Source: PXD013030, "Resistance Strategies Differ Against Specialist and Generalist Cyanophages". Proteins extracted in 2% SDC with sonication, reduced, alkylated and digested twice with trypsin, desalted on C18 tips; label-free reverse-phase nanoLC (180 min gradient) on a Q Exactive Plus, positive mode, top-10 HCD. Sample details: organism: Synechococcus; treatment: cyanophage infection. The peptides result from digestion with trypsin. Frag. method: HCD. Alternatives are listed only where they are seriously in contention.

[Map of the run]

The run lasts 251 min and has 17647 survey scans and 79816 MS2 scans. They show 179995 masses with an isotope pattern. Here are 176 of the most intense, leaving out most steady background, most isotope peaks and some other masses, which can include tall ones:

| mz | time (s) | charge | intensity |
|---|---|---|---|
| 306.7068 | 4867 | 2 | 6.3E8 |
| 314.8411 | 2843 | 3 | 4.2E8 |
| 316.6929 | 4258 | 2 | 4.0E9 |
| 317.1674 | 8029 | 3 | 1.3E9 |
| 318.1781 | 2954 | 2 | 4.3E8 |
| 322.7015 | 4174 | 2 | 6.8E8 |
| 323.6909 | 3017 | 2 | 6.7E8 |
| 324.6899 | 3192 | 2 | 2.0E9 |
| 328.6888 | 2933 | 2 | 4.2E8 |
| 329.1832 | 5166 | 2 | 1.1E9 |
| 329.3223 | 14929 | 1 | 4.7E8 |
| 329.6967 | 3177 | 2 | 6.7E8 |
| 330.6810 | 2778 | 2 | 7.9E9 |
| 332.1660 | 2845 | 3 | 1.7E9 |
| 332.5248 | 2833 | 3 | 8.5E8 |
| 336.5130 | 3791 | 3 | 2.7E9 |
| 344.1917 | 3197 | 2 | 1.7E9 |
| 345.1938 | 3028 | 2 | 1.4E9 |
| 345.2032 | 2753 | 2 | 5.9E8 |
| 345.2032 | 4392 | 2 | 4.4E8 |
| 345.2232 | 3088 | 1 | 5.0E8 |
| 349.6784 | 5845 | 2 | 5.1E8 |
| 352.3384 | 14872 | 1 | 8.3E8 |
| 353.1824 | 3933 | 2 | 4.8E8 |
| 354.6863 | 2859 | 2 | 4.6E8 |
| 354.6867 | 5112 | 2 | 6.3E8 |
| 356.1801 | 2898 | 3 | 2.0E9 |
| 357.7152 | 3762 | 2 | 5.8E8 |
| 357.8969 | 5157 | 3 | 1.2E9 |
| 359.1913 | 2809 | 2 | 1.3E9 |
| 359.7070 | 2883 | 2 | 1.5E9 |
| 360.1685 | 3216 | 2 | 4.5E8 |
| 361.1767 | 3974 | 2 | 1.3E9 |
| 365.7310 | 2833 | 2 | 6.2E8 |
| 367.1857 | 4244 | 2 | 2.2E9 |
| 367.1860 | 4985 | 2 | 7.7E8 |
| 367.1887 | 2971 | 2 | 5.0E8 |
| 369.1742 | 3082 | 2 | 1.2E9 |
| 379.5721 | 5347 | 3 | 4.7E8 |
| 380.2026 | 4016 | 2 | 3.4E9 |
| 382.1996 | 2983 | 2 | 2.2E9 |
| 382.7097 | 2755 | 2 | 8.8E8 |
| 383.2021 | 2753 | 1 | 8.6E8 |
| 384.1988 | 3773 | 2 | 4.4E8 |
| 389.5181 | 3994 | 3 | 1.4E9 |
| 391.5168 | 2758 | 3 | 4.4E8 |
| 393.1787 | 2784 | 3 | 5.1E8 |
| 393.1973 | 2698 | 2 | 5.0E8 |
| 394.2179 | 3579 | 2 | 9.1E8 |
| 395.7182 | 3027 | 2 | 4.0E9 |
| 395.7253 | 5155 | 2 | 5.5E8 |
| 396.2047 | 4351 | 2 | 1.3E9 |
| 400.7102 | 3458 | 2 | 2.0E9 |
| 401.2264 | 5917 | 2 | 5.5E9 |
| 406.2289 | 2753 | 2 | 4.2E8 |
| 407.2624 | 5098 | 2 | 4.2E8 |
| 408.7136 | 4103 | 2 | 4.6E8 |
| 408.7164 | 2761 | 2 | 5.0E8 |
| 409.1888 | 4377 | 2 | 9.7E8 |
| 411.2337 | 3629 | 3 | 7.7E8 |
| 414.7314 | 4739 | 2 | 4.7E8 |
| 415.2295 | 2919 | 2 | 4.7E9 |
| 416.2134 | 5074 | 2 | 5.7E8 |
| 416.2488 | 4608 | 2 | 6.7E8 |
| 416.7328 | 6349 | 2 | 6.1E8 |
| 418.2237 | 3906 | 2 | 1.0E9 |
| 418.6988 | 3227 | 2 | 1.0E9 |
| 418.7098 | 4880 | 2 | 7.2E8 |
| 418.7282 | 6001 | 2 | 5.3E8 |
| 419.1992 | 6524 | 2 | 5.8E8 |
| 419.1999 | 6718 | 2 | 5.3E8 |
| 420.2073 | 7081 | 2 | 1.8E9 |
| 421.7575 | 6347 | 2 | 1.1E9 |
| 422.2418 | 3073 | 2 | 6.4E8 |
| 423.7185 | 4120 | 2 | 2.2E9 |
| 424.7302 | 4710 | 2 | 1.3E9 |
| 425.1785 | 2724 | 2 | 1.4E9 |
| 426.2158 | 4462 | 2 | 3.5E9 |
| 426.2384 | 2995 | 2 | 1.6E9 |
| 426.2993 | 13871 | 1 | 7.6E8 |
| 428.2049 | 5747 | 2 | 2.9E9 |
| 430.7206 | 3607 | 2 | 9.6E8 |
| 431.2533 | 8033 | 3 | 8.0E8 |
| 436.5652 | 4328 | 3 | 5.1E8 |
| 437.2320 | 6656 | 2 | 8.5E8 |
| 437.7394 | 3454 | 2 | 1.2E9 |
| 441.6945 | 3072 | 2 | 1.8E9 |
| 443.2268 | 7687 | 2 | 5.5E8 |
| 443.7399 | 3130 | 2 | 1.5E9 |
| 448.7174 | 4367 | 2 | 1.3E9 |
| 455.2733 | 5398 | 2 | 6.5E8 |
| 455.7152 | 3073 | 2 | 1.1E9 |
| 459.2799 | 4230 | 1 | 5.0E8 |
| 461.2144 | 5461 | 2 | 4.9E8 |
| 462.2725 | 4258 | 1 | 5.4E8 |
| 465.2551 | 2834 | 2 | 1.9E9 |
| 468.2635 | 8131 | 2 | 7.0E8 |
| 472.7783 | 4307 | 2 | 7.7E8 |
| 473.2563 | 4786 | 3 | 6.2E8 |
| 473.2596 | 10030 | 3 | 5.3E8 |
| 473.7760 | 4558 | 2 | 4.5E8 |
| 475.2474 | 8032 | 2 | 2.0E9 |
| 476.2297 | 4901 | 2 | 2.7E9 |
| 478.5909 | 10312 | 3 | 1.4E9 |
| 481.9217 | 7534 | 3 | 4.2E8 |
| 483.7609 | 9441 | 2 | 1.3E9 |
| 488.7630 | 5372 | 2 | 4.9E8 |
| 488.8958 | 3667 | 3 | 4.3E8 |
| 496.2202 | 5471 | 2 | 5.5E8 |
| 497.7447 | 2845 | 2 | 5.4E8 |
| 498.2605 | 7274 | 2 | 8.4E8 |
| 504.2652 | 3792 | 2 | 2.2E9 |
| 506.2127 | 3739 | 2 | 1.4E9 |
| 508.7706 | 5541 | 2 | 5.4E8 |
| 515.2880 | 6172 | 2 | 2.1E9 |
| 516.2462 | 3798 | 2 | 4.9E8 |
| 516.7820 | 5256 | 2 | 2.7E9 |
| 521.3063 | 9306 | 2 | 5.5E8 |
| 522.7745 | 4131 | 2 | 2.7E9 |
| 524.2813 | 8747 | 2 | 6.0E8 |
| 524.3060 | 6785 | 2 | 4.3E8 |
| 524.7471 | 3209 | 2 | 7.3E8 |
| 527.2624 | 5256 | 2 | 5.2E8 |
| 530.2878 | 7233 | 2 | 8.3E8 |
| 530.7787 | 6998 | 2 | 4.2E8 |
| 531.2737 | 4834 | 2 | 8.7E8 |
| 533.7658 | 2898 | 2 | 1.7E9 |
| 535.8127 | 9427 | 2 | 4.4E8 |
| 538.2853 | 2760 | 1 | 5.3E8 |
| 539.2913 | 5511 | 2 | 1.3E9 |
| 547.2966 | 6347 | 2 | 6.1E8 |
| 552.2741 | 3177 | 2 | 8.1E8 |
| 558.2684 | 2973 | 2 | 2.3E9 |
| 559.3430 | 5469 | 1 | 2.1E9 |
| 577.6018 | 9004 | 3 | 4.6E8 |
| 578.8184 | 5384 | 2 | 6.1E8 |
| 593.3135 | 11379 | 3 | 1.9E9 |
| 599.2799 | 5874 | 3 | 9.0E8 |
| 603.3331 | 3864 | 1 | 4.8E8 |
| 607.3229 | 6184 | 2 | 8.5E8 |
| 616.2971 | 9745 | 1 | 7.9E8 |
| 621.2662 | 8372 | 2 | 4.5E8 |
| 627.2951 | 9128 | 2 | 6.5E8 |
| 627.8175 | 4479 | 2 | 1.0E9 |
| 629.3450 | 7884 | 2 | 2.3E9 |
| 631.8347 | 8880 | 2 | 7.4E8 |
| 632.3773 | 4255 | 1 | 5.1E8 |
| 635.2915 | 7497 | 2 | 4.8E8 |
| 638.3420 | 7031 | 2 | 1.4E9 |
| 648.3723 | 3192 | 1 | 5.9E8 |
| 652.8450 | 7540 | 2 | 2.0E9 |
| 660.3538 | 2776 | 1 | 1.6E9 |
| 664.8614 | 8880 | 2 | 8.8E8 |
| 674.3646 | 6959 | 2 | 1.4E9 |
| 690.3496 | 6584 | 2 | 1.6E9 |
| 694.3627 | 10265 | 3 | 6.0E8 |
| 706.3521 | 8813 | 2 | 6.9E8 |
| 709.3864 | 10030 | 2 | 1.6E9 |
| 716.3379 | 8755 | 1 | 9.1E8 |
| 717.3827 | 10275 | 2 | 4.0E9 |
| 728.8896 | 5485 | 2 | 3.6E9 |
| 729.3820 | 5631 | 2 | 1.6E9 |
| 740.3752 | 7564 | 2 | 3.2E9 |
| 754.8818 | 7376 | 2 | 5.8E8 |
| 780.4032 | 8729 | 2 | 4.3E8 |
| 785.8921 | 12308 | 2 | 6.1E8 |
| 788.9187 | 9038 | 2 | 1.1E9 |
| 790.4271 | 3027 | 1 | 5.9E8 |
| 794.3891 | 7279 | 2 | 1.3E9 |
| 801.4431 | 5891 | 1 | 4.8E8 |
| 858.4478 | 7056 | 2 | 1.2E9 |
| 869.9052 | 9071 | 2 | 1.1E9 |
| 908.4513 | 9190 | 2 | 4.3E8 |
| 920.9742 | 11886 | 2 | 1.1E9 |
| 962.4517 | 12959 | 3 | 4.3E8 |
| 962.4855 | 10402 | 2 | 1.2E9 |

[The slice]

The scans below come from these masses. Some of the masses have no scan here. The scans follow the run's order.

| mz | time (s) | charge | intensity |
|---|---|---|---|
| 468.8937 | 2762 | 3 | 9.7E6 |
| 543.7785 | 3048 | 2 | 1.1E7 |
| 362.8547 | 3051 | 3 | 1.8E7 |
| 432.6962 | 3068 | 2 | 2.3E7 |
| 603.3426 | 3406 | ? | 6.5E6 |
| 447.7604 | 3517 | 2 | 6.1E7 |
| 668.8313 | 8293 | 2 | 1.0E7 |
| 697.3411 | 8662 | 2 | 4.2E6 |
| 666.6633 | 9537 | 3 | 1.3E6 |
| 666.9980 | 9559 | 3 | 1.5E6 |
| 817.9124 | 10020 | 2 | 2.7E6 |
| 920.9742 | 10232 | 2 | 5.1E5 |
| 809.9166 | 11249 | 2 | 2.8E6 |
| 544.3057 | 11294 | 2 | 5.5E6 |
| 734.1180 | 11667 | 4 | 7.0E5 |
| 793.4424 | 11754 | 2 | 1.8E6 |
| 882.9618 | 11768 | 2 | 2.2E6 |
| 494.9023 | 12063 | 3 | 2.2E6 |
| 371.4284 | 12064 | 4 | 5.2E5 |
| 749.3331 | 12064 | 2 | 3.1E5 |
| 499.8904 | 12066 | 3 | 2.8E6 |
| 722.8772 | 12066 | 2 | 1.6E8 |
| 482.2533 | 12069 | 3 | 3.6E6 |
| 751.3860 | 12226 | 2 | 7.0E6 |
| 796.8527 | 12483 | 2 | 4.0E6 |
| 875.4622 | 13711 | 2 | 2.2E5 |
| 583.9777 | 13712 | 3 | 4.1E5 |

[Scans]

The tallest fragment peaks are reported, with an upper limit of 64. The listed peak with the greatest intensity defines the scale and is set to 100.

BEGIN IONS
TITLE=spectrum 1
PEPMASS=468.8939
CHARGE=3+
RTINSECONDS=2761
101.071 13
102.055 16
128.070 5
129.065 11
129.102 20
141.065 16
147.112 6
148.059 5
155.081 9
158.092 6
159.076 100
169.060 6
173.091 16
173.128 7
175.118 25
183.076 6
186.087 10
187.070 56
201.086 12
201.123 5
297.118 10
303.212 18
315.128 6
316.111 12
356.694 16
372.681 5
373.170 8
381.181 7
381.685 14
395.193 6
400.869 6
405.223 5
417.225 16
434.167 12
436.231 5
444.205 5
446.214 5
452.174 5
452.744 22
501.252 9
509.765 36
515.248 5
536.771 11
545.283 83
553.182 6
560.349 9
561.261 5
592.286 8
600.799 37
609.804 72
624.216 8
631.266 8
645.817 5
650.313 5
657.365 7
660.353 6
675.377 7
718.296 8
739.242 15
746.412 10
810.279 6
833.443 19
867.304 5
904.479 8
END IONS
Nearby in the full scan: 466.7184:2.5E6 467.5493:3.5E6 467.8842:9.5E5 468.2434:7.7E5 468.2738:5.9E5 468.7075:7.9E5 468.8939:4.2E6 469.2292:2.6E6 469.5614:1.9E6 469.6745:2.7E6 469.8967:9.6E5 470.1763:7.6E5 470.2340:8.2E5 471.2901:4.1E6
Fragment ions:
| m/z | ion |
|---|---|
| 102.06 | E immonium |
| 158.09 | y1-NH3+ |
| 159.08 | a2+ |
| 169.06 | b2-H2O+ |
| 173.09 | internal AE-CO |
| 175.12 | y1+ |
| 183.08 | internal AE-H2O |
| 186.09 | internal AN |
| 187.07 | b2+ |
| 201.09 | internal AE |
| 297.12 | internal EAN-H2O |
| 303.21 | y2+ |
| 315.13 | internal EAN |
| 316.11 | b3+ |
| 373.17 | internal DKE |
| 417.23 | y7++ |
| 444.21 | internal ADKE |
| 452.74 | y8++ |
| 501.25 | y9-NH3++ |
| 509.77 | y9++ |
| 536.77 | y10-NH3++ |
| 545.28 | y10++ |
| 560.35 | y4+ |
| 600.80 | y11-H2O++ |
| 609.80 | y11++ |
| 657.37 | y5-H2O+ |
| 675.38 | y5+ |
| 746.41 | y6+ |
| 833.44 | y7+ |
| 904.48 | y8+ |
Best candidate: DAEANASADKEKR (very strong)

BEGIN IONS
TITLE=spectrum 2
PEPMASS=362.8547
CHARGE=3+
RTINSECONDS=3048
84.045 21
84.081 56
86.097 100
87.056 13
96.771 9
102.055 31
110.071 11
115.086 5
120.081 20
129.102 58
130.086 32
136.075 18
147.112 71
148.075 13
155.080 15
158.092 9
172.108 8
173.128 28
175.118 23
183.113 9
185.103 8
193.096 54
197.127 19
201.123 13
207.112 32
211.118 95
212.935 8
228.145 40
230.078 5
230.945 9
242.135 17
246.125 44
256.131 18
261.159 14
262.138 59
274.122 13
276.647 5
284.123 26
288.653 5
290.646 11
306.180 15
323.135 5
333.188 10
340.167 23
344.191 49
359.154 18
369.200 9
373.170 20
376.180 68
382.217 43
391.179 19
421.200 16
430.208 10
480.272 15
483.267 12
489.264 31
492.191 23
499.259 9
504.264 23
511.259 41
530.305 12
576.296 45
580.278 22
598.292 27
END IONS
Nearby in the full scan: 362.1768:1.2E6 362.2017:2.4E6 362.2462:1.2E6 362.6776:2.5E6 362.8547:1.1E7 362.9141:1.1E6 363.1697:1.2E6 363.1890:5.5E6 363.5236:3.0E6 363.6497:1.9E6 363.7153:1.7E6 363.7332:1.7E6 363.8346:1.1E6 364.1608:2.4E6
Fragment ions:
| m/z | ion |
|---|---|
| 84.05 | E-H2O immonium |
| 84.08 | K-NH3 immonium |
| 86.10 | L/I immonium |
| 87.06 | N immonium |
| 102.06 | E immonium |
| 129.10 | y1-H2O+ |
| 130.09 | y1-NH3+ |
| 147.11 | y1+ |
| 155.08 | internal PG |
| 173.13 | internal SL-CO |
| 183.11 | internal SL-H2O |
| 201.12 | internal SL |
| 211.12 | b2-NH3+ |
| 228.15 | b2+ |
| 230.08 | internal ND |
| 256.13 | b5++ |
| 262.14 | y2+ |
| 284.12 | internal PGE |
| 288.65 | y5++ |
| 290.65 | b6-H2O++ |
| 359.15 | y3-NH3+ |
| 373.17 | y7-NH3++ |
| 376.18 | y3+ |
| 382.22 | b4+ |
| 421.20 | y8-H2O++ |
| 430.21 | y8++ |
| 483.27 | a5+ |
| 489.26 | y4+ |
| 499.26 | y9-H2O++ |
| 511.26 | b5+ |
| 576.30 | y5+ |
| 580.28 | b6-H2O+ |
| 598.29 | b6+ |
Best candidate: ARPGESLNDK (very strong)

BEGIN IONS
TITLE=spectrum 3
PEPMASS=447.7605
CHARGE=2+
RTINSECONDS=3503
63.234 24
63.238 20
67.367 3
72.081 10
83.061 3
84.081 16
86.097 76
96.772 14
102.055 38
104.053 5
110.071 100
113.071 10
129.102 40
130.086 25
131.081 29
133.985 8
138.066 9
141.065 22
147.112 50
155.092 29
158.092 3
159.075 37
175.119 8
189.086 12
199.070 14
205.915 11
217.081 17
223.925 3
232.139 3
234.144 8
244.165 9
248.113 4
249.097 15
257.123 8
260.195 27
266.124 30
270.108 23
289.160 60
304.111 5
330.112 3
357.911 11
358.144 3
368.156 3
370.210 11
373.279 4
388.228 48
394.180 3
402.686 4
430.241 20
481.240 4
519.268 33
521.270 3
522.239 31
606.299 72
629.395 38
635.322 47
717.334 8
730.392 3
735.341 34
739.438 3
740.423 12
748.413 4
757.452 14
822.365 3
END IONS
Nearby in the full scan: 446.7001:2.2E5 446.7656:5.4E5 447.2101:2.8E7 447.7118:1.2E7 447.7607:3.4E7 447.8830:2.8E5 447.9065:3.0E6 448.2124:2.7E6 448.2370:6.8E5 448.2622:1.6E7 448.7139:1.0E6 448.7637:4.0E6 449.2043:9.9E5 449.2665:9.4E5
Fragment ions:
| m/z | ion |
|---|---|
| 84.08 | K-NH3 immonium |
| 86.10 | L/I immonium |
| 110.07 | H immonium |
| 129.10 | y1-H2O+ |
| 130.09 | y1-NH3+ |
| 147.11 | y1+ |
| 248.11 | b2-H2O+ |
| 249.10 | b2-NH3+ |
| 257.12 | internal QGA |
| 260.20 | y2+ |
| 266.12 | b2+ |
| 373.28 | y3+ |
| 394.18 | b4+ |
| 522.24 | b6+ |
| 629.40 | y7+ |
| 635.32 | b7+ |
| 730.39 | b8-H2O+ |
| 740.42 | y8-NH3+ |
| 748.41 | b8+ |
| 757.45 | y8+ |
Best candidate: HQGAGAILK (very strong)
Likely interfering peptide: ASESMVGGR, charge 2, m/z 447.21; its peaks: b2+ 159.08, y1+ 175.12, y2+ 232.14, y3+ 289.16, y4+ 388.23, y5+ 519.27, y6+ 606.30, y7+ 735.34

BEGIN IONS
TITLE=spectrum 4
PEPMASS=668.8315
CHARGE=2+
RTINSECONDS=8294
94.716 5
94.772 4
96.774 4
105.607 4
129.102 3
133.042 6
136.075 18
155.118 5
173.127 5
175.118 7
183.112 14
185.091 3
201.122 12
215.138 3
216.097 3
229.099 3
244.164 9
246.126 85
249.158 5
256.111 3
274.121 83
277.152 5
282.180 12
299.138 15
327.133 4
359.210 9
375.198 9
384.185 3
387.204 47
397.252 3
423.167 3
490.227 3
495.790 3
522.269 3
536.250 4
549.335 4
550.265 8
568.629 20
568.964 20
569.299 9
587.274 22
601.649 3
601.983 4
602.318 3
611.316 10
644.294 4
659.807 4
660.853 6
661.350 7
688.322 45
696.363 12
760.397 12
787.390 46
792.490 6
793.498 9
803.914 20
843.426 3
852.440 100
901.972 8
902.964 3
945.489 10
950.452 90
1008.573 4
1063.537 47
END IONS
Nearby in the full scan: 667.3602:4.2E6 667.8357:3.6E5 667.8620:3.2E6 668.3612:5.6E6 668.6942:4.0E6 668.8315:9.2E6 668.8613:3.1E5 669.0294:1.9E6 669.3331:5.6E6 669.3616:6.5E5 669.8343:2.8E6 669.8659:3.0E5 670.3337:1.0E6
Fragment ions:
| m/z | ion |
|---|---|
| 133.04 | a1+ |
| 136.08 | Y immonium |
| 173.13 | internal VT-CO |
| 175.12 | y1+ |
| 183.11 | internal VT-H2O |
| 201.12 | internal VT |
| 246.13 | a2+ |
| 249.16 | internal IY-CO |
| 256.11 | b2-H2O+ |
| 274.12 | b2+ |
| 277.15 | internal IY |
| 359.21 | a3+ |
| 375.20 | y3+ |
| 387.20 | b3+ |
| 490.23 | y4+ |
| 522.27 | a4+ |
| 550.27 | b4+ |
| 587.27 | y5+ |
| 688.32 | y6+ |
| 787.39 | y7+ |
| 950.45 | y8+ |
| 1063.54 | y9+ |
Best candidate: C[Carbamidomethyl]LIYVTPDAER (very strong)

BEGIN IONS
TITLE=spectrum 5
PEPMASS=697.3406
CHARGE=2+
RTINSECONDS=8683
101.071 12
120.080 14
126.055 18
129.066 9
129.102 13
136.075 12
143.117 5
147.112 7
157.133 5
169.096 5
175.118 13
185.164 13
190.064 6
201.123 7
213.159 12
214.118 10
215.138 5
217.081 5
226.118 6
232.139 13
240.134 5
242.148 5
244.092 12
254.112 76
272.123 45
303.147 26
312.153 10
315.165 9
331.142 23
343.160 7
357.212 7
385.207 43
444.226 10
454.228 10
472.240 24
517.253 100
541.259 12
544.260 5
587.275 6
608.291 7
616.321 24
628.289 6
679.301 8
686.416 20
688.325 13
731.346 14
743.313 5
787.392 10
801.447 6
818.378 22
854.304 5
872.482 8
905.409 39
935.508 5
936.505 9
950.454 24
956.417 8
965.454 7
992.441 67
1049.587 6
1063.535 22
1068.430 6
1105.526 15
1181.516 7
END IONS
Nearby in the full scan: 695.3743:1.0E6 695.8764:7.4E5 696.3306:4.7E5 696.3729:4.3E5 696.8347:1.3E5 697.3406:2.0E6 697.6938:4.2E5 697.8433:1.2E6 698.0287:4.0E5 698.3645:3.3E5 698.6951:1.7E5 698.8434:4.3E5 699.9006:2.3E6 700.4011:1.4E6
Relative to scan 4, this peptide measures about 57.02 Da heavier. The peaks in common include scan 4's y1+, y5+, y6+, y7+, y8+ and y9+. Shifted by that mass: that scan's b2+ to 331.14, b3+ to 444.23.
Fragment ions:
| m/z | ion |
|---|---|
| 136.08 | Y immonium |
| 175.12 | y1+ |
| 190.06 | a1+ |
| 303.15 | a2+ |
| 331.14 | b2+ |
| 444.23 | b3+ |
| 587.28 | y5+ |
| 688.33 | y6+ |
| 787.39 | y7+ |
| 950.45 | y8+ |
| 1063.54 | y9+ |
Best candidate: [Carbamidomethyl]-C[Carbamidomethyl]LIYVTPDAER (moderate)

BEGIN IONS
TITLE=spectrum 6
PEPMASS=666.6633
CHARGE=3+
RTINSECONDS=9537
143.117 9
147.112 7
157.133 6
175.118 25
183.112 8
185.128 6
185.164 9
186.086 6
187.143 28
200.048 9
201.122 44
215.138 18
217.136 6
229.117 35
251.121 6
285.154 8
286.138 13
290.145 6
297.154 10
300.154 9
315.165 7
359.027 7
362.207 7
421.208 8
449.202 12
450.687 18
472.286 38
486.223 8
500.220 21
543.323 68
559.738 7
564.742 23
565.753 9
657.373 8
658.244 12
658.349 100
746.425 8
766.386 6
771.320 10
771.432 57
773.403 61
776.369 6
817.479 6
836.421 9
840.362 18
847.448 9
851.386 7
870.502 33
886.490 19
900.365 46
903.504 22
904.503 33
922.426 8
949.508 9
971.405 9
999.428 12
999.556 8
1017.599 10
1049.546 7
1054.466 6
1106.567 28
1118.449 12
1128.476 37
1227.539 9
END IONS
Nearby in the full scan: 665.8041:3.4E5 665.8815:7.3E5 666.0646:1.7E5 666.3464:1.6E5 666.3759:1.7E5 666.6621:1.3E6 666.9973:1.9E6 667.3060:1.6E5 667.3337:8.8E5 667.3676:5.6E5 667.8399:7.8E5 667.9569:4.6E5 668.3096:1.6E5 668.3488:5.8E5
Fragment ions:
| m/z | ion |
|---|---|
| 175.12 | y1+ |
| 183.11 | internal TV-H2O |
| 201.12 | internal TV |
| 229.12 | internal EV |
| 300.15 | internal IDA |
| 450.69 | b7++ |
| 472.29 | y4+ |
| 500.22 | b8++ |
| 543.32 | y5+ |
| 564.74 | b9++ |
| 658.24 | b5+ |
| 658.35 | y6+ |
| 771.32 | b6+ |
| 771.43 | y7+ |
| 870.50 | y8+ |
| 900.37 | b7+ |
| 999.43 | b8+ |
| 1128.48 | b9+ |
| 1227.54 | b10+ |
Best candidate: M[Oxidation]NHC[Carbamidomethyl]VLEVEVIDAPTVR (very strong)

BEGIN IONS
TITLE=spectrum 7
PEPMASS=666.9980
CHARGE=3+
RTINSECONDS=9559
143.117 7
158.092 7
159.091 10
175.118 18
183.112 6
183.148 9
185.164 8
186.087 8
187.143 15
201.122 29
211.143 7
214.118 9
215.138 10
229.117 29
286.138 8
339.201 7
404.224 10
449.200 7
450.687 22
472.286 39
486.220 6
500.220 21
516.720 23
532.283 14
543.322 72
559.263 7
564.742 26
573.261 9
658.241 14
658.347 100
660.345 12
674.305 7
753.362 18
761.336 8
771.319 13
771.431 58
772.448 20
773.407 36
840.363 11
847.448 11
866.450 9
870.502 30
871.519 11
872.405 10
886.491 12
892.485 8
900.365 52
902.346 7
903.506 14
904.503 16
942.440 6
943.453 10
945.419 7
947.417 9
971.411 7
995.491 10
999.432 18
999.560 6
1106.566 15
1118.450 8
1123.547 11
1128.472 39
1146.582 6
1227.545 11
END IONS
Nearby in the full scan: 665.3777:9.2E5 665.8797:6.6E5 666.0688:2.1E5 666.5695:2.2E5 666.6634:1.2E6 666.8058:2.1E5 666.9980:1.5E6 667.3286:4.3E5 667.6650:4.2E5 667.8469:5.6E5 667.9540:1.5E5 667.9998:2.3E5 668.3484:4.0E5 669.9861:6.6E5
Fragment ions:
| m/z | ion |
|---|---|
| 158.09 | y1-NH3+ |
| 175.12 | y1+ |
| 183.11 | internal TV-H2O |
| 201.12 | internal TV |
| 229.12 | internal EV |
| 450.69 | b7++ |
| 472.29 | y4+ |
| 500.22 | b8++ |
| 543.32 | y5+ |
| 564.74 | b9++ |
| 658.24 | b5+ |
| 658.35 | y6+ |
| 771.32 | b6+ |
| 771.43 | y7+ |
| 870.50 | y8+ |
| 900.37 | b7+ |
| 999.43 | b8+ |
| 1128.47 | b9+ |
| 1227.55 | b10+ |
Best candidate: M[Oxidation]NHC[Carbamidomethyl]VLEVEVIDAPTVR as its M+1 isotope (strong); MNH[Oxidation]C[Carbamidomethyl]VLEVEVIDAPTVR as its M+1 isotope (very weak)

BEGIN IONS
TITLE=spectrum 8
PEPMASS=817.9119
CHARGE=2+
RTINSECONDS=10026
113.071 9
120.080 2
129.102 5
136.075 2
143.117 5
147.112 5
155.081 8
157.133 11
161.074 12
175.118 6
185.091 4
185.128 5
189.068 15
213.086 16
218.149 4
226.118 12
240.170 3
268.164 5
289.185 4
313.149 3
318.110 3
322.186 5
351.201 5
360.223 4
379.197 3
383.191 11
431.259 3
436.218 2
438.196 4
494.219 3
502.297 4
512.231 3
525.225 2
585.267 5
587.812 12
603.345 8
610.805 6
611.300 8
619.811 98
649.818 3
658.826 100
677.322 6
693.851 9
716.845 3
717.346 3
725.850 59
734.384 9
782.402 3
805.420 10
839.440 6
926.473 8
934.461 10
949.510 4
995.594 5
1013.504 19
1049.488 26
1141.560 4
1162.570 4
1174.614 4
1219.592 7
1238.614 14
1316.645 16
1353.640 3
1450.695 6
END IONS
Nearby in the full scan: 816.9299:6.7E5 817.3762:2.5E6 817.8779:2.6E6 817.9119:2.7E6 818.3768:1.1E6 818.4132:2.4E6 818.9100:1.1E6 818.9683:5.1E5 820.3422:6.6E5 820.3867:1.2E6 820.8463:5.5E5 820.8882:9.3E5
Fragment ions:
| m/z | ion |
|---|---|
| 120.08 | F immonium |
| 157.13 | a2+ |
| 175.12 | y1+ |
| 185.09 | internal PD-CO |
| 185.13 | b2+ |
| 213.09 | internal PD |
| 226.12 | internal PQ |
| 313.15 | internal PQS |
| 322.19 | y2+ |
| 379.20 | b4-H2O+ |
| 438.20 | internal PDPQ |
| 525.23 | internal PDPQS |
| 587.81 | y11-CH4SO++ |
| 610.81 | y11-H2O++ |
| 611.30 | y11-NH3++ |
| 619.81 | y11++ |
| 677.32 | y12++ |
| 693.85 | y13-CH4SO++ |
| 716.85 | y13-H2O++ |
| 717.35 | y13-H2O++ isotope |
| 725.85 | y13++ |
| 839.44 | y7+ |
| 926.47 | y8+ |
| 949.51 | y9-CH4SO+ |
| 1013.50 | y9+ |
| 1141.56 | y10+ |
| 1174.61 | y11-CH4SO+ |
| 1238.61 | y11+ |
| 1353.64 | y12+ |
| 1450.70 | y13+ |
Best candidate: AIPDPQSSGSM[Oxidation]LLFR (very strong)
Likely interfering peptide: GMEPGIDEAMTAAAAAK, charge 2, m/z 817.38; its peaks: y1+ 147.11, b2+ 189.07, y2+ 218.15, y3+ 289.19, b3+ 318.11, y4+ 360.22, y5+ 431.26, y6+ 502.30, b6+ 585.27, y7+ 603.35, y8+ 734.38, y9+ 805.42, y10+ 934.46, y11+ 1049.49, y12+ 1162.57, y13+ 1219.59, y14+ 1316.65

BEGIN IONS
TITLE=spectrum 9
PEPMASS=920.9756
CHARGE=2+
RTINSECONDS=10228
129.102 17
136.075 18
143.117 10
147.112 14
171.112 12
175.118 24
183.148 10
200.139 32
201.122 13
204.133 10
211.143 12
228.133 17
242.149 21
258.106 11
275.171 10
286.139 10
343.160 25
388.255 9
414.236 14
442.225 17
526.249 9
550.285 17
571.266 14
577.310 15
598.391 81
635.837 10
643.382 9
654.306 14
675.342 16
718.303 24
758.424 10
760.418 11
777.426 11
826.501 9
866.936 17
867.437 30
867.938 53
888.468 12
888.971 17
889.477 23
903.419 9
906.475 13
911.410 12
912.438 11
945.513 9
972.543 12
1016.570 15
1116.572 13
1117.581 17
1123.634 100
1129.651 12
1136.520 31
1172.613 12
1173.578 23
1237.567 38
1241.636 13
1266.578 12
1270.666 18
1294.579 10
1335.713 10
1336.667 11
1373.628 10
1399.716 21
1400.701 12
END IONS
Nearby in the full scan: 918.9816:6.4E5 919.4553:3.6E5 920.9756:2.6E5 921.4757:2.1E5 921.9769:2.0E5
Fragment ions:
| m/z | ion |
|---|---|
| 129.10 | y1-H2O+ |
| 147.11 | y1+ |
| 275.17 | y2+ |
| 286.14 | b3+ |
| 343.16 | b4+ |
| 388.26 | y3+ |
| 414.24 | a5+ |
| 442.23 | b5+ |
| 526.25 | internal PAEEV |
| 571.27 | b6+ |
| 598.39 | y5+ |
| 635.84 | y11++ |
| 654.31 | b7-CH4SO+ |
| 718.30 | b7+ |
| 826.50 | y7+ |
| 888.97 | parent-CH4SO++ |
| 889.48 | parent-CH4SO++ isotope |
| 1123.63 | y10+ |
| 1270.67 | y11+ |
| 1335.71 | y12-CH4SO+ |
| 1399.72 | y12+ |
Best candidate: GDLGVEM[Oxidation]PAEEVPLLQK (strong)

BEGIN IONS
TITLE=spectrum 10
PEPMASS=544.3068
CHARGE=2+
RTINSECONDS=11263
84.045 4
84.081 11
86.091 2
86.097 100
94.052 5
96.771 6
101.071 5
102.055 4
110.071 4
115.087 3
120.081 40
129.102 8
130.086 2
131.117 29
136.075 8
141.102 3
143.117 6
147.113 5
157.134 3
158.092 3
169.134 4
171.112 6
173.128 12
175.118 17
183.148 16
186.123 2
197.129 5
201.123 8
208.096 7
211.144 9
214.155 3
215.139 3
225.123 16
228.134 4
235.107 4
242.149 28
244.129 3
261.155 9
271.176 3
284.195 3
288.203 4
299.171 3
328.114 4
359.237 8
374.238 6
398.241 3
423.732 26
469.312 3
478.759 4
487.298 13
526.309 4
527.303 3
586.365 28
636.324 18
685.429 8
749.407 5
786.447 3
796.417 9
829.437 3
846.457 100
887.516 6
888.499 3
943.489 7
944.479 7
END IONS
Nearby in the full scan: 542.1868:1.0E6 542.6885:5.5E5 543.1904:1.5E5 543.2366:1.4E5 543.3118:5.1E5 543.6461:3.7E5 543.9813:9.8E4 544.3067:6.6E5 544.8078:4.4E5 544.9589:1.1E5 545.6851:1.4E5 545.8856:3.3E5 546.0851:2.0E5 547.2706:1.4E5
Fragment ions:
| m/z | ion |
|---|---|
| 84.05 | Q-NH3 immonium |
| 86.10 | L/I immonium |
| 101.07 | Q immonium |
| 120.08 | F immonium |
| 158.09 | y1-NH3+ |
| 175.12 | y1+ |
| 183.15 | internal PL-CO |
| 211.14 | internal PL |
| 214.16 | a2+ |
| 225.12 | b2-NH3+ |
| 242.15 | b2+ |
| 423.73 | y6++ |
| 636.32 | y4+ |
| 749.41 | y5+ |
| 829.44 | y6-NH3+ |
| 846.46 | y6+ |
Best candidate: LQPLFQWR (strong)

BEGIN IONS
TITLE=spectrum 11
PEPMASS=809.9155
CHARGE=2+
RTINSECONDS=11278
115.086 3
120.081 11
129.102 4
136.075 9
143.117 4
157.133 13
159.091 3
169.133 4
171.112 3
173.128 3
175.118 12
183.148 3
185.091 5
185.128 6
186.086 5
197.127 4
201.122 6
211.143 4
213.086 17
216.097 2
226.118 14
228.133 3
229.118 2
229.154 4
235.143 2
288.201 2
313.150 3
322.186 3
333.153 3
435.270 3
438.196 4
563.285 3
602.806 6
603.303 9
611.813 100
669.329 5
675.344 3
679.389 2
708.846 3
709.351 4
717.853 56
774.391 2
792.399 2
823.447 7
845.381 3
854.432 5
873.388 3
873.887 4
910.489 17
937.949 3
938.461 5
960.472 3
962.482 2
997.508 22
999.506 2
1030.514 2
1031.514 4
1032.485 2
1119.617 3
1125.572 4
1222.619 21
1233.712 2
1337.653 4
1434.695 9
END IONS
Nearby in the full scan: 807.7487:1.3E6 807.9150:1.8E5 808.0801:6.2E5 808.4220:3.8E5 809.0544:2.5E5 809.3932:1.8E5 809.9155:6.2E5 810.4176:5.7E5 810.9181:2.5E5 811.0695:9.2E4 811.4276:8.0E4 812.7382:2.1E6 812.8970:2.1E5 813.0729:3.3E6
Against scan 8, the neutral mass is about 15.99 Da lighter. The peaks in common include that scan's b2+, y1+ and y2+. Shifted by that mass, divided by the ion's charge: that scan's y7+ to 823.45, y9+ to 997.51, y10+ to 1125.57, y11+ to 1222.62, y11++ to 611.81.
Fragment ions:
| m/z | ion |
|---|---|
| 120.08 | F immonium |
| 157.13 | a2+ |
| 175.12 | y1+ |
| 183.15 | internal IP-CO |
| 185.09 | internal PD-CO |
| 185.13 | b2+ |
| 211.14 | internal IP |
| 213.09 | internal PD |
| 216.10 | internal QS |
| 226.12 | internal PQ |
| 313.15 | internal PQS |
| 322.19 | y2+ |
| 435.27 | y3+ |
| 438.20 | internal PDPQ |
| 563.29 | y10++ |
| 602.81 | y11-H2O++ |
| 603.30 | y11-NH3++ |
| 611.81 | y11++ |
| 669.33 | y12++ |
| 679.39 | y5+ |
| 708.85 | y13-H2O++ |
| 709.35 | b7+ |
| 717.85 | y13++ |
| 774.39 | y14++ |
| 823.45 | y7+ |
| 997.51 | y9+ |
| 1125.57 | y10+ |
| 1222.62 | y11+ |
| 1337.65 | y12+ |
| 1434.70 | y13+ |
Best candidate: AIPDPQSSGSMLLFR (very strong)

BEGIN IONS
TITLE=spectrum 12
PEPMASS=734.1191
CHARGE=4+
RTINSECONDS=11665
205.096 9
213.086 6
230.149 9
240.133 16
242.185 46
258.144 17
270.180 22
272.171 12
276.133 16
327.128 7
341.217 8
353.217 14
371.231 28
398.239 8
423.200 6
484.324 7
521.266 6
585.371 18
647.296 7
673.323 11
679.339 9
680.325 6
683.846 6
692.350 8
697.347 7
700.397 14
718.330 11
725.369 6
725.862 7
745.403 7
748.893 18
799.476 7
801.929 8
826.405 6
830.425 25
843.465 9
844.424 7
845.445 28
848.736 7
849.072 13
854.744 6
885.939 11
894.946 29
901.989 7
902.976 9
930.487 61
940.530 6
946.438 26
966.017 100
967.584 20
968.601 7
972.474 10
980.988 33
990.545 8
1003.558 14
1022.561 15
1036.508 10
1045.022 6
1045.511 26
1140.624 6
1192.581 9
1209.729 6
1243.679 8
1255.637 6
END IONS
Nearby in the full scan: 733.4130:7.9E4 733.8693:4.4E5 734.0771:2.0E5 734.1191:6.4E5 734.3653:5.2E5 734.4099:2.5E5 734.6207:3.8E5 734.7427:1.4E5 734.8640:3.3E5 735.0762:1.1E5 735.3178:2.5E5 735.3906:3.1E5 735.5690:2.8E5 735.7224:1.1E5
Fragment ions:
| m/z | ion |
|---|---|
| 230.15 | a2+ |
| 240.13 | b2-H2O+ |
| 258.14 | b2+ |
| 272.17 | y2+ |
| 327.13 | internal PDN |
| 353.22 | b3-H2O+ |
| 371.23 | b3+ |
| 484.32 | y4+ |
| 585.37 | y5+ |
| 679.34 | b6-H2O+ |
| 680.33 | b6-NH3+ |
| 683.85 | y12-NH3++ |
| 692.35 | y12++ |
| 697.35 | b6+ |
| 700.40 | y6+ |
| 748.89 | y13++ |
| 799.48 | y7+ |
| 826.41 | b7-H2O+ |
| 830.43 | y14++ |
| 844.42 | b7+ |
| 854.74 | b22+++ |
| 885.94 | y15-H2O++ |
| 894.95 | y15++ |
| 972.47 | b8+ |
| 980.99 | y17++ |
| 1003.56 | y9+ |
| 1036.51 | y18-NH3++ |
| 1045.02 | y18++ |
| 1140.62 | y10+ |
| 1255.64 | y11+ |
Best candidate: EKLPDNFQTAEYLQDHGFVDTIVPR as its M+1 isotope (very strong)

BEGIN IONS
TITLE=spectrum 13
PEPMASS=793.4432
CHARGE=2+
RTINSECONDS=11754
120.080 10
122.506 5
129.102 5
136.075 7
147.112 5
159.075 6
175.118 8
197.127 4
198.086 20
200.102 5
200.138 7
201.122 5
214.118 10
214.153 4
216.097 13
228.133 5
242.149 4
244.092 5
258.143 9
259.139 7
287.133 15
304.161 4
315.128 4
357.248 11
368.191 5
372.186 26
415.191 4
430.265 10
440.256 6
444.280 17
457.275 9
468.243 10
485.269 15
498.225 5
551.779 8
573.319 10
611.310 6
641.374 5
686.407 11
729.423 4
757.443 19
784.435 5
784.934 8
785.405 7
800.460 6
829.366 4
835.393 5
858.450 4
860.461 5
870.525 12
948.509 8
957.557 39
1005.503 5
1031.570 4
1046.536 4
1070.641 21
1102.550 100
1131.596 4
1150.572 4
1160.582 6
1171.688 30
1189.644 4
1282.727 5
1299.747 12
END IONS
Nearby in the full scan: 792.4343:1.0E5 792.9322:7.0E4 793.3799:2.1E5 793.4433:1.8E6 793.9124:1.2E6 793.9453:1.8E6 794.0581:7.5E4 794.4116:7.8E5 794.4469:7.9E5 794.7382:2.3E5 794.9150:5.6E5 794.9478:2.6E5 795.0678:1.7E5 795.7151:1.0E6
Fragment ions:
| m/z | ion |
|---|---|
| 129.10 | y1-H2O+ |
| 147.11 | y1+ |
| 159.08 | internal SA |
| 198.09 | b3-H2O+ |
| 200.10 | internal AQ |
| 201.12 | internal LS |
| 216.10 | b3+ |
| 259.14 | a4+ |
| 287.13 | b4+ |
| 357.25 | y3+ |
| 372.19 | internal AAQT |
| 415.19 | b5+ |
| 444.28 | y4+ |
| 498.23 | b6-H2O+ |
| 573.32 | y5+ |
| 611.31 | b7-H2O+ |
| 641.37 | y12-H2O++ |
| 686.41 | y6+ |
| 757.44 | y7+ |
| 784.44 | parent-H2O++ |
| 784.93 | parent-H2O++ isotope |
| 870.53 | y8+ |
| 957.56 | y9+ |
| 1070.64 | y10+ |
| 1171.69 | y11+ |
| 1282.73 | y12-NH3+ |
| 1299.75 | y12+ |
Best candidate: GSAAQTLSLALESPLK (very strong)

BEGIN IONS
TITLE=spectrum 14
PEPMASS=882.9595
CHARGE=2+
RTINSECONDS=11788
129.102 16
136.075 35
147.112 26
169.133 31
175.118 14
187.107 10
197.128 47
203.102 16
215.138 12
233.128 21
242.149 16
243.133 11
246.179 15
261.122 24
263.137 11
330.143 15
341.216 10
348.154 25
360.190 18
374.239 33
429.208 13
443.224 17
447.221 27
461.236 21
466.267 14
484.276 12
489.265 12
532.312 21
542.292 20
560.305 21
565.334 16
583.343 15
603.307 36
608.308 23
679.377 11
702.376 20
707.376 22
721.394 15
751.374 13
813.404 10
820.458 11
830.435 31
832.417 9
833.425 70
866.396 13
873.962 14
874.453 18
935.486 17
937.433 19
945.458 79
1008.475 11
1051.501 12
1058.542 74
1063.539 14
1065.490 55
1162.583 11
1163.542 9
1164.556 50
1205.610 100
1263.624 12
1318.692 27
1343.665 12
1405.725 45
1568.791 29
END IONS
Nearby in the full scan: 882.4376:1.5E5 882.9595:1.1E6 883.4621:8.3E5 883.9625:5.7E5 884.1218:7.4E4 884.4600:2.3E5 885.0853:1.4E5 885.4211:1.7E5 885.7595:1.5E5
Fragment ions:
| m/z | ion |
|---|---|
| 129.10 | y1-H2O+ |
| 136.08 | Y immonium |
| 147.11 | y1+ |
| 169.13 | a2+ |
| 197.13 | b2+ |
| 233.13 | internal PY-CO |
| 246.18 | y2+ |
| 261.12 | internal PY |
| 330.14 | internal PYS-H2O |
| 348.15 | internal PYS |
| 360.19 | b3+ |
| 374.24 | y4+ |
| 429.21 | b4-H2O+ |
| 447.22 | b4+ |
| 461.24 | internal PYSL |
| 489.27 | y5+ |
| 532.31 | a5+ |
| 542.29 | b5-H2O+ |
| 560.31 | b5+ |
| 603.31 | y6+ |
| 608.31 | internal PYSLF |
| 679.38 | a6+ |
| 702.38 | y7+ |
| 707.38 | b6+ |
| 813.40 | y8-NH3+ |
| 820.46 | b7+ |
| 830.44 | y8+ |
| 833.43 | y15++ |
| 874.45 | parent-NH3++ |
| 935.49 | b8+ |
| 945.46 | y9+ |
| 1058.54 | y10+ |
| 1063.54 | b9+ |
| 1205.61 | y11+ |
| 1318.69 | y12+ |
| 1405.73 | y13+ |
| 1568.79 | y14+ |
Best candidate: VPYSLFLDQVNDGAVK (very strong)

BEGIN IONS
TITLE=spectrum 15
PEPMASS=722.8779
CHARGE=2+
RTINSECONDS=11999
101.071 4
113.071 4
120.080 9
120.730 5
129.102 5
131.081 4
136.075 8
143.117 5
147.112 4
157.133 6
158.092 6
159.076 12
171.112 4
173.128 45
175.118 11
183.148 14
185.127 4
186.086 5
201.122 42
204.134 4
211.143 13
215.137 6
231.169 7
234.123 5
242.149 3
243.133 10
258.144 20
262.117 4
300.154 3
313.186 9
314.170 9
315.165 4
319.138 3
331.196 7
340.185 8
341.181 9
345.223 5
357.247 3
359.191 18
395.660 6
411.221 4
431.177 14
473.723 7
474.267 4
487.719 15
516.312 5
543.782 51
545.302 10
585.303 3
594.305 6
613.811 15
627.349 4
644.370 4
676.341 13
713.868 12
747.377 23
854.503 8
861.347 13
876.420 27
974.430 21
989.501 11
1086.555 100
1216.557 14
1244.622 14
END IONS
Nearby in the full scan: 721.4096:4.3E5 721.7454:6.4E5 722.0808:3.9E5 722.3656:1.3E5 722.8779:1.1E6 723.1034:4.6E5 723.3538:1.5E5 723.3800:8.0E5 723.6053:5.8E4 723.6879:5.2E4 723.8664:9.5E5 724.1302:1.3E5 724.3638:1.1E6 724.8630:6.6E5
Fragment ions:
| m/z | ion |
|---|---|
| 131.08 | internal GT-CO |
| 143.12 | internal LG-CO |
| 158.09 | y1-NH3+ |
| 159.08 | internal GT |
| 171.11 | internal LG |
| 173.13 | a2+ |
| 175.12 | y1+ |
| 183.15 | internal PL-CO |
| 201.12 | b2+ |
| 211.14 | internal PL |
| 215.14 | internal LE-CO |
| 243.13 | internal LE |
| 258.14 | b3+ |
| 300.15 | internal EAV |
| 314.17 | internal LEA |
| 331.20 | a4+ |
| 340.19 | internal PLE |
| 341.18 | b4-H2O+ |
| 345.22 | y3+ |
| 359.19 | b4+ |
| 411.22 | internal PLEA |
| 474.27 | y4+ |
| 543.78 | y10++ |
| 545.30 | y5+ |
| 585.30 | y11-H2O++ |
| 594.31 | y11++ |
| 613.81 | y12-H2O++ |
| 676.34 | y6+ |
| 713.87 | parent-H2O++ |
| 747.38 | y7+ |
| 876.42 | y8+ |
| 989.50 | y9+ |
| 1086.56 | y10+ |
| 1244.62 | y12+ |
Best candidate: SLGTPLEAMAEAVR (very strong)

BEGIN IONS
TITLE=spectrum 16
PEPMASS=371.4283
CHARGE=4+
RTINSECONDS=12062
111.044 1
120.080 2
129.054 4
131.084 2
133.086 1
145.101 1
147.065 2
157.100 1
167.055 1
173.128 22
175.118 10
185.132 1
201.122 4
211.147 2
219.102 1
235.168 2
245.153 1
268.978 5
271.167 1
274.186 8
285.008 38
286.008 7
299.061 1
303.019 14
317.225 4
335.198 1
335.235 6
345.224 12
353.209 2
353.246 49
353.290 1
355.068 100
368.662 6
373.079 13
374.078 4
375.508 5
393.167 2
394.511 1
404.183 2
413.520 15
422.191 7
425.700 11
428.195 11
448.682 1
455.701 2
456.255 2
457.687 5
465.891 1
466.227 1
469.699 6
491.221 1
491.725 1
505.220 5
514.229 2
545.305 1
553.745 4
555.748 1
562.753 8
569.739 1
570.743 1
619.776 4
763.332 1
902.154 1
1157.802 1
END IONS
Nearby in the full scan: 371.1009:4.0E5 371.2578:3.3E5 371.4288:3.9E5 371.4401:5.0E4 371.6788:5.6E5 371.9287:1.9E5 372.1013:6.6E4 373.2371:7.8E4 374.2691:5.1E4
Against scan 15, the neutral mass is about 37.94 Da heavier. Shared peaks include scan 15's b2+, y1+, y3+ and y5+. Shifted by that mass, divided by the ion's charge: scan 15's y10++ to 562.75.
Fragment ions:
| m/z | ion |
|---|---|
| 173.13 | a2+ |
| 175.12 | y1+ |
| 201.12 | b2+ |
| 274.19 | y2+ |
| 345.22 | y3+ |
| 448.68 | y8-H2O++ |
| 456.26 | y4-H2O+ |
| 457.69 | y8++ |
| 505.22 | y9-H2O++ |
| 514.23 | y9++ |
| 545.31 | y5+ |
| 553.75 | y10-H2O++ |
| 562.75 | y10++ |
Best candidate: SLGTPLEAMAEAVR plus a calcium ion in place of two protons (+37.947 Da), site not determined (strong)

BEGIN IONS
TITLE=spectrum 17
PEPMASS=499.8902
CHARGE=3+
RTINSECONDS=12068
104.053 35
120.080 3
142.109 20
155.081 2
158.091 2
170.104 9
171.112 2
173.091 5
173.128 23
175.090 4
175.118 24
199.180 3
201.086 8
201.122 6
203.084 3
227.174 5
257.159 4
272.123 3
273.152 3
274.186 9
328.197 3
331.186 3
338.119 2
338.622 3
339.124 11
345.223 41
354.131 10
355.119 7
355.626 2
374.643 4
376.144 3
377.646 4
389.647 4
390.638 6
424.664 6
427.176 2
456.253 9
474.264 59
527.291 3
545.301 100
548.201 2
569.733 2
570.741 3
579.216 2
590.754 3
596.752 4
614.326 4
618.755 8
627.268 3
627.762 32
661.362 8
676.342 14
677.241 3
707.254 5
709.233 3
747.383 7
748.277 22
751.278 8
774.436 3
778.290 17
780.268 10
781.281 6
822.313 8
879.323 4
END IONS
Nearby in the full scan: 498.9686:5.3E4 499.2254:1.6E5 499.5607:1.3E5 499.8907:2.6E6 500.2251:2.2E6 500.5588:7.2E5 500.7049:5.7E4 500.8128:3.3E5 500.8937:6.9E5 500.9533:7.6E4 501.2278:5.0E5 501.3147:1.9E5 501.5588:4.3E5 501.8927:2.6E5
Against scan 15, this peptide measures about 52.91 Da heavier. Shared peaks include that scan's b2+, y1+, y3+, y4+, y5+, y6+ and y7+.
Fragment ions:
| m/z | ion |
|---|---|
| 104.05 | M immonium |
| 158.09 | y1-NH3+ |
| 171.11 | internal LG |
| 173.09 | internal AE-CO |
| 173.13 | a2+ |
| 175.09 | internal AM-CO |
| 175.12 | y1+ |
| 201.09 | internal AE |
| 201.12 | b2+ |
| 203.08 | internal AM |
| 257.16 | y2-NH3+ |
| 272.12 | internal AEA |
| 273.15 | y5++ |
| 274.19 | y2+ |
| 328.20 | y3-NH3+ |
| 345.22 | y3+ |
| 456.25 | y4-H2O+ |
| 474.26 | y4+ |
| 527.29 | y5-H2O+ |
| 545.30 | y5+ |
| 676.34 | y6+ |
| 747.38 | y7+ |
| 751.28 | b7+ |
| 822.31 | b8+ |
Best candidate: SLGTPLEAMAEAVR and an iron(III) ion in place of three protons (+52.911 Da), position not fixed by the fragments (strong)

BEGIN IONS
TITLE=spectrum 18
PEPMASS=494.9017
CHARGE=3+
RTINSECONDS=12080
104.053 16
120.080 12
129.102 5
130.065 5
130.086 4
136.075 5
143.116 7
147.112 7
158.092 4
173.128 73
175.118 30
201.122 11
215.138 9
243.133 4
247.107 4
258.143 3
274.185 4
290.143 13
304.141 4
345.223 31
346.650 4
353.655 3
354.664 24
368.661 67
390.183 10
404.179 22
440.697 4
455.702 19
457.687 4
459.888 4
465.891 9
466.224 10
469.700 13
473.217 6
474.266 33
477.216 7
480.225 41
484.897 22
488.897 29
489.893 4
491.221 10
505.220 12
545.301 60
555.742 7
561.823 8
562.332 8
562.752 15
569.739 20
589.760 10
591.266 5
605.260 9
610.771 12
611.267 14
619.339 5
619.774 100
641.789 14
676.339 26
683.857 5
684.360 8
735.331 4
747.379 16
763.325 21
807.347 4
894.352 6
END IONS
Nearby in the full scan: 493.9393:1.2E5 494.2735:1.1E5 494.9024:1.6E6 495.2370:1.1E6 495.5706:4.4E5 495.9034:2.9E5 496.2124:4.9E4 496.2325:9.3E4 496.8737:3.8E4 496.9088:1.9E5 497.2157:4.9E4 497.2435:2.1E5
Same neutral mass as scan 16, at another charge and at about the same time. Recurring here: scan 16's b2+, y1+, y2+, y3+, y5+, y8++ and y10++.
Fragment ions:
| m/z | ion |
|---|---|
| 104.05 | M immonium |
| 158.09 | y1-NH3+ |
| 173.13 | a2+ |
| 175.12 | y1+ |
| 201.12 | b2+ |
| 258.14 | b3+ |
| 274.19 | y2+ |
| 345.22 | y3+ |
| 457.69 | y8++ |
| 465.89 | y13+++ |
| 466.22 | y13+++ isotope |
| 474.27 | y4+ |
| 488.90 | parent-H2O+++ |
| 505.22 | y9-H2O++ |
| 545.30 | y5+ |
| 562.75 | y10++ |
| 641.79 | y12++ |
| 676.34 | y6+ |
| 747.38 | y7+ |
| 807.35 | b8+ |
Best candidate: SLGTPLEAMAEAVR with a calcium ion in place of two protons (+37.947 Da) (unlocalised) (strong)

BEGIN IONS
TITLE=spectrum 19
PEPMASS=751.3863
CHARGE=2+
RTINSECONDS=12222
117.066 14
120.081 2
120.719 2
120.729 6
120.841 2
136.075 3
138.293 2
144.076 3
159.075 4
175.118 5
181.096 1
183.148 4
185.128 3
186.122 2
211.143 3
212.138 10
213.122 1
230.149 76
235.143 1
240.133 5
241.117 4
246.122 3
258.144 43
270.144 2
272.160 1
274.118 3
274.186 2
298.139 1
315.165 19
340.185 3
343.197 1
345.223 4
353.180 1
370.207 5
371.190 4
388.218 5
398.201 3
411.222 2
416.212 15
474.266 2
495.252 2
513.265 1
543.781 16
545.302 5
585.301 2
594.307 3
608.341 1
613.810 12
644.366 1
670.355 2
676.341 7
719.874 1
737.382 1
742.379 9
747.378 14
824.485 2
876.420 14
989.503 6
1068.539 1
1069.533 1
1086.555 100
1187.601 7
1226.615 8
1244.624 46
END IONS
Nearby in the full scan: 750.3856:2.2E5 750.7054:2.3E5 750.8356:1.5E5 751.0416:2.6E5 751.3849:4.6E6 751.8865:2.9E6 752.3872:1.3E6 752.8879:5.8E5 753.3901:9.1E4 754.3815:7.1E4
Fragment ions:
| m/z | ion |
|---|---|
| 117.07 | a1+ |
| 159.08 | internal GT |
| 175.12 | y1+ |
| 183.15 | internal PL-CO |
| 211.14 | internal PL |
| 230.15 | a2+ |
| 240.13 | b2-H2O+ |
| 258.14 | b2+ |
| 272.16 | internal LGT |
| 274.19 | y2+ |
| 315.17 | b3+ |
| 340.19 | internal PLE |
| 345.22 | y3+ |
| 371.19 | internal AEAV |
| 388.22 | a4+ |
| 398.20 | b4-H2O+ |
| 411.22 | internal PLEA |
| 416.21 | b4+ |
| 474.27 | y4+ |
| 495.25 | y9++ |
| 513.27 | b5+ |
| 543.78 | y10++ |
| 545.30 | y5+ |
| 585.30 | y11-H2O++ |
| 594.31 | y11++ |
| 608.34 | b6-H2O+ |
| 613.81 | y12-H2O++ |
| 670.36 | y13-H2O++ |
| 676.34 | y6+ |
| 737.38 | b7-H2O+ |
| 742.38 | parent-H2O++ |
| 747.38 | y7+ |
| 876.42 | y8+ |
| 989.50 | y9+ |
| 1068.54 | y10-H2O+ |
| 1069.53 | y10-NH3+ |
| 1086.56 | y10+ |
| 1187.60 | y11+ |
| 1226.62 | y12-H2O+ |
| 1244.62 | y12+ |
Best candidate: [Carbamidomethyl]-SLGTPLEAMAEAVR (weak)

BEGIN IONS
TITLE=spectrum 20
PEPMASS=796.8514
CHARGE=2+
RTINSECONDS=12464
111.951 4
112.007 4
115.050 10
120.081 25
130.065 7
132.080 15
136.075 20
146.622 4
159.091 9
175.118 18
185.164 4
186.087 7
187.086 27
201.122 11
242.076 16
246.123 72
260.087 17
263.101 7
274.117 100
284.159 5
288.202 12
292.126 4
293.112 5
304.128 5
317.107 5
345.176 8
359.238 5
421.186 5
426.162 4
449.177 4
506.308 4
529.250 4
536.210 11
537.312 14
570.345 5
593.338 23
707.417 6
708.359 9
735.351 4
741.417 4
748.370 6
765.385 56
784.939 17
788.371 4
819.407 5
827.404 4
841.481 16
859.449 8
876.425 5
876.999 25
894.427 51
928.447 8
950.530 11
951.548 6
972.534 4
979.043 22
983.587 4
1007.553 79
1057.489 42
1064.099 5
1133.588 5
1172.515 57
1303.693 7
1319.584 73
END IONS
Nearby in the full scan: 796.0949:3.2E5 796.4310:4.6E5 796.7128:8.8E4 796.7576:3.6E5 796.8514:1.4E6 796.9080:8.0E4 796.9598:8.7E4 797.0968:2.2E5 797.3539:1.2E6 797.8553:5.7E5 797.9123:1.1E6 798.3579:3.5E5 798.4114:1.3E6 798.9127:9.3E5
Fragment ions:
| m/z | ion |
|---|---|
| 120.08 | F immonium |
| 136.08 | Y immonium |
| 159.09 | W immonium |
| 175.12 | y1+ |
| 242.08 | internal GDS-H2O |
| 246.12 | a2+ |
| 260.09 | internal GDS |
| 263.10 | internal FD |
| 274.12 | b2+ |
| 288.20 | y2+ |
| 293.11 | internal YE |
| 359.24 | y3+ |
| 421.19 | b3+ |
| 426.16 | internal FDY |
| 449.18 | internal WFD |
| 506.31 | y4+ |
| 529.25 | y9++ |
| 536.21 | b4+ |
| 593.34 | y5+ |
| 708.36 | y6+ |
| 765.39 | y7+ |
| 876.43 | y8-H2O+ |
| 894.43 | y8+ |
| 1057.49 | y9+ |
| 1172.52 | y10+ |
| 1319.58 | y11+ |
Best candidate: SWFDYEGDSFALR (very strong)

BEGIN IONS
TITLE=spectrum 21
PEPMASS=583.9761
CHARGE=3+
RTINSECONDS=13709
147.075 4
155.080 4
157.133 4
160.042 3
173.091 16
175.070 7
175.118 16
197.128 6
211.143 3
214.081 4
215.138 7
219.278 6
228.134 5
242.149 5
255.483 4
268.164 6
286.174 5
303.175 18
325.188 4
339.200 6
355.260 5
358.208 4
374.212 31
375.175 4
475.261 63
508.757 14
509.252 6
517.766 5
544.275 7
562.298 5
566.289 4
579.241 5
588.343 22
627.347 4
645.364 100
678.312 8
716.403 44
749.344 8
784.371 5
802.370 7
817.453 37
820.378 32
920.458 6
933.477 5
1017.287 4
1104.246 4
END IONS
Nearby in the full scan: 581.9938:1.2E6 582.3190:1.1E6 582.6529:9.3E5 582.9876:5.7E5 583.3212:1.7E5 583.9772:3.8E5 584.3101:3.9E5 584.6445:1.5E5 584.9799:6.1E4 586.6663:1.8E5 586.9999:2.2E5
Fragment ions:
| m/z | ion |
|---|---|
| 147.08 | a2+ |
| 155.08 | internal TA-H2O |
| 173.09 | internal TA |
| 175.07 | b2+ |
| 175.12 | y1+ |
| 197.13 | internal LT-H2O |
| 214.08 | b3-H2O+ |
| 215.14 | internal LT |
| 242.15 | internal VAA |
| 268.16 | internal ALT-H2O |
| 286.17 | internal ALT |
| 303.18 | y3+ |
| 374.21 | y4+ |
| 475.26 | y5+ |
| 579.24 | b6+ |
| 588.34 | y6+ |
| 627.35 | y7-H2O+ |
| 645.36 | y7+ |
| 678.31 | b7+ |
| 716.40 | y8+ |
| 749.34 | b8+ |
| 802.37 | b9-H2O+ |
| 817.45 | y9+ |
| 820.38 | b9+ |
Best candidate: SSGSM[Oxidation]LVAALTAGLTAAGR (very strong)

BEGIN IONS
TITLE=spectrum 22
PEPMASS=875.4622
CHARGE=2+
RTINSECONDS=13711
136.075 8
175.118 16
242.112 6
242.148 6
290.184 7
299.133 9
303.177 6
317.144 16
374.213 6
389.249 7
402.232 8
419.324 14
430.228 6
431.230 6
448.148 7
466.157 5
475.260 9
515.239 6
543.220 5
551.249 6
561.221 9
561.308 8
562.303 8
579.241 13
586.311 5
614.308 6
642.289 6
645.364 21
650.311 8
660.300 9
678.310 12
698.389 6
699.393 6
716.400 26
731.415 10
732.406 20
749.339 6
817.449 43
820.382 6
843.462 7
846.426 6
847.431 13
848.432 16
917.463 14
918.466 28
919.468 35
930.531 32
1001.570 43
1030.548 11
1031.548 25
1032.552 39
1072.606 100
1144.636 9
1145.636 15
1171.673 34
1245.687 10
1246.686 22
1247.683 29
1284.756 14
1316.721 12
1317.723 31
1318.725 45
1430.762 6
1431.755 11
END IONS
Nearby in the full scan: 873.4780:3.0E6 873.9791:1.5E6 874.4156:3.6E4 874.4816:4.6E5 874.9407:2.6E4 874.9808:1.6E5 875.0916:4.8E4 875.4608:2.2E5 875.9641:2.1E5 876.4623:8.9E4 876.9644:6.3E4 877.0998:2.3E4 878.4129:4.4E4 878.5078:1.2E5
Same neutral mass as scan 21, at another charge and at about the same time. The peaks in common include that scan's b9+, y1+, y3+, y4+, y5+, y7+, y8+ and y9+.
Fragment ions:
| m/z | ion |
|---|---|
| 175.12 | y1+ |
| 242.15 | internal VAA |
| 303.18 | y3+ |
| 374.21 | y4+ |
| 431.23 | internal M[Oxidation]LVA |
| 448.15 | b5-H2O+ |
| 466.16 | b5+ |
| 475.26 | y5+ |
| 551.25 | a6+ |
| 579.24 | b6+ |
| 614.31 | b7-CH4SO+ |
| 645.36 | y7+ |
| 650.31 | a7+ |
| 660.30 | b7-H2O+ |
| 678.31 | b7+ |
| 698.39 | y8-H2O+ |
| 716.40 | y8+ |
| 749.34 | b8+ |
| 817.45 | y9+ |
| 820.38 | b9+ |
| 843.46 | parent-CH4SO++ |
| 930.53 | y10+ |
| 1001.57 | y11+ |
| 1072.61 | y12+ |
| 1171.67 | y13+ |
| 1284.76 | y14+ |
Best candidate: SSGSM[Oxidation]LVAALTAGLTAAGR (very strong)

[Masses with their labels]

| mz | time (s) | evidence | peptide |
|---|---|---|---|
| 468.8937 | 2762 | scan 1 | DAEANASADKEKR |
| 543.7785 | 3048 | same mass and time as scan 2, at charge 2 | ARPGESLNDK |
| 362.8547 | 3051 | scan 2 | ARPGESLNDK |
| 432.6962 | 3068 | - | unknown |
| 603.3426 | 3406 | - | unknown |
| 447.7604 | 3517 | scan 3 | HQGAGAILK |
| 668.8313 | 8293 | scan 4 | C[Carbamidomethyl]LIYVTPDAER |
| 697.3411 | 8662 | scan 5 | [Carbamidomethyl]-C[Carbamidomethyl]LIYVTPDAER (uncertain) |
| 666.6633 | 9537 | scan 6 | M[Oxidation]NHC[Carbamidomethyl]VLEVEVIDAPTVR |
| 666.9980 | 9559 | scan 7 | M[Oxidation]NHC[Carbamidomethyl]VLEVEVIDAPTVR as its M+1 isotope (site uncertain) |
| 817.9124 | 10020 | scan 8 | AIPDPQSSGSM[Oxidation]LLFR |
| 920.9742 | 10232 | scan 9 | GDLGVEM[Oxidation]PAEEVPLLQK |
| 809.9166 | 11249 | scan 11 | AIPDPQSSGSMLLFR |
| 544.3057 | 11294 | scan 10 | LQPLFQWR |
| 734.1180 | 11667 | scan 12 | EKLPDNFQTAEYLQDHGFVDTIVPR as its M+1 isotope |
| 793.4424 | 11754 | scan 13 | GSAAQTLSLALESPLK |
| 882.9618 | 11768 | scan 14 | VPYSLFLDQVNDGAVK |
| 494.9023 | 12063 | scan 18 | SLGTPLEAMAEAVR, carrying a calcium ion in place of two protons (+37.947 Da) at an undetermined site |
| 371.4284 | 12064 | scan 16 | SLGTPLEAMAEAVR, carrying a calcium ion in place of two protons (+37.947 Da) at an undetermined site |
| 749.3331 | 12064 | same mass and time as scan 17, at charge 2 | SLGTPLEAMAEAVR plus an iron(III) ion in place of three protons (+52.911 Da), site not determined |
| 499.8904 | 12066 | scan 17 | SLGTPLEAMAEAVR with an iron(III) ion in place of three protons (+52.911 Da) (unlocalised) |
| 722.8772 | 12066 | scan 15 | SLGTPLEAMAEAVR |
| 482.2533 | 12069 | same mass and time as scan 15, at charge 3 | SLGTPLEAMAEAVR |
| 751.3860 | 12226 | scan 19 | [Carbamidomethyl]-SLGTPLEAMAEAVR (only a guess) |
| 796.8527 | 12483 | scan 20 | SWFDYEGDSFALR |
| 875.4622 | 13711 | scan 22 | SSGSM[Oxidation]LVAALTAGLTAAGR |
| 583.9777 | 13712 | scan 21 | SSGSM[Oxidation]LVAALTAGLTAAGR |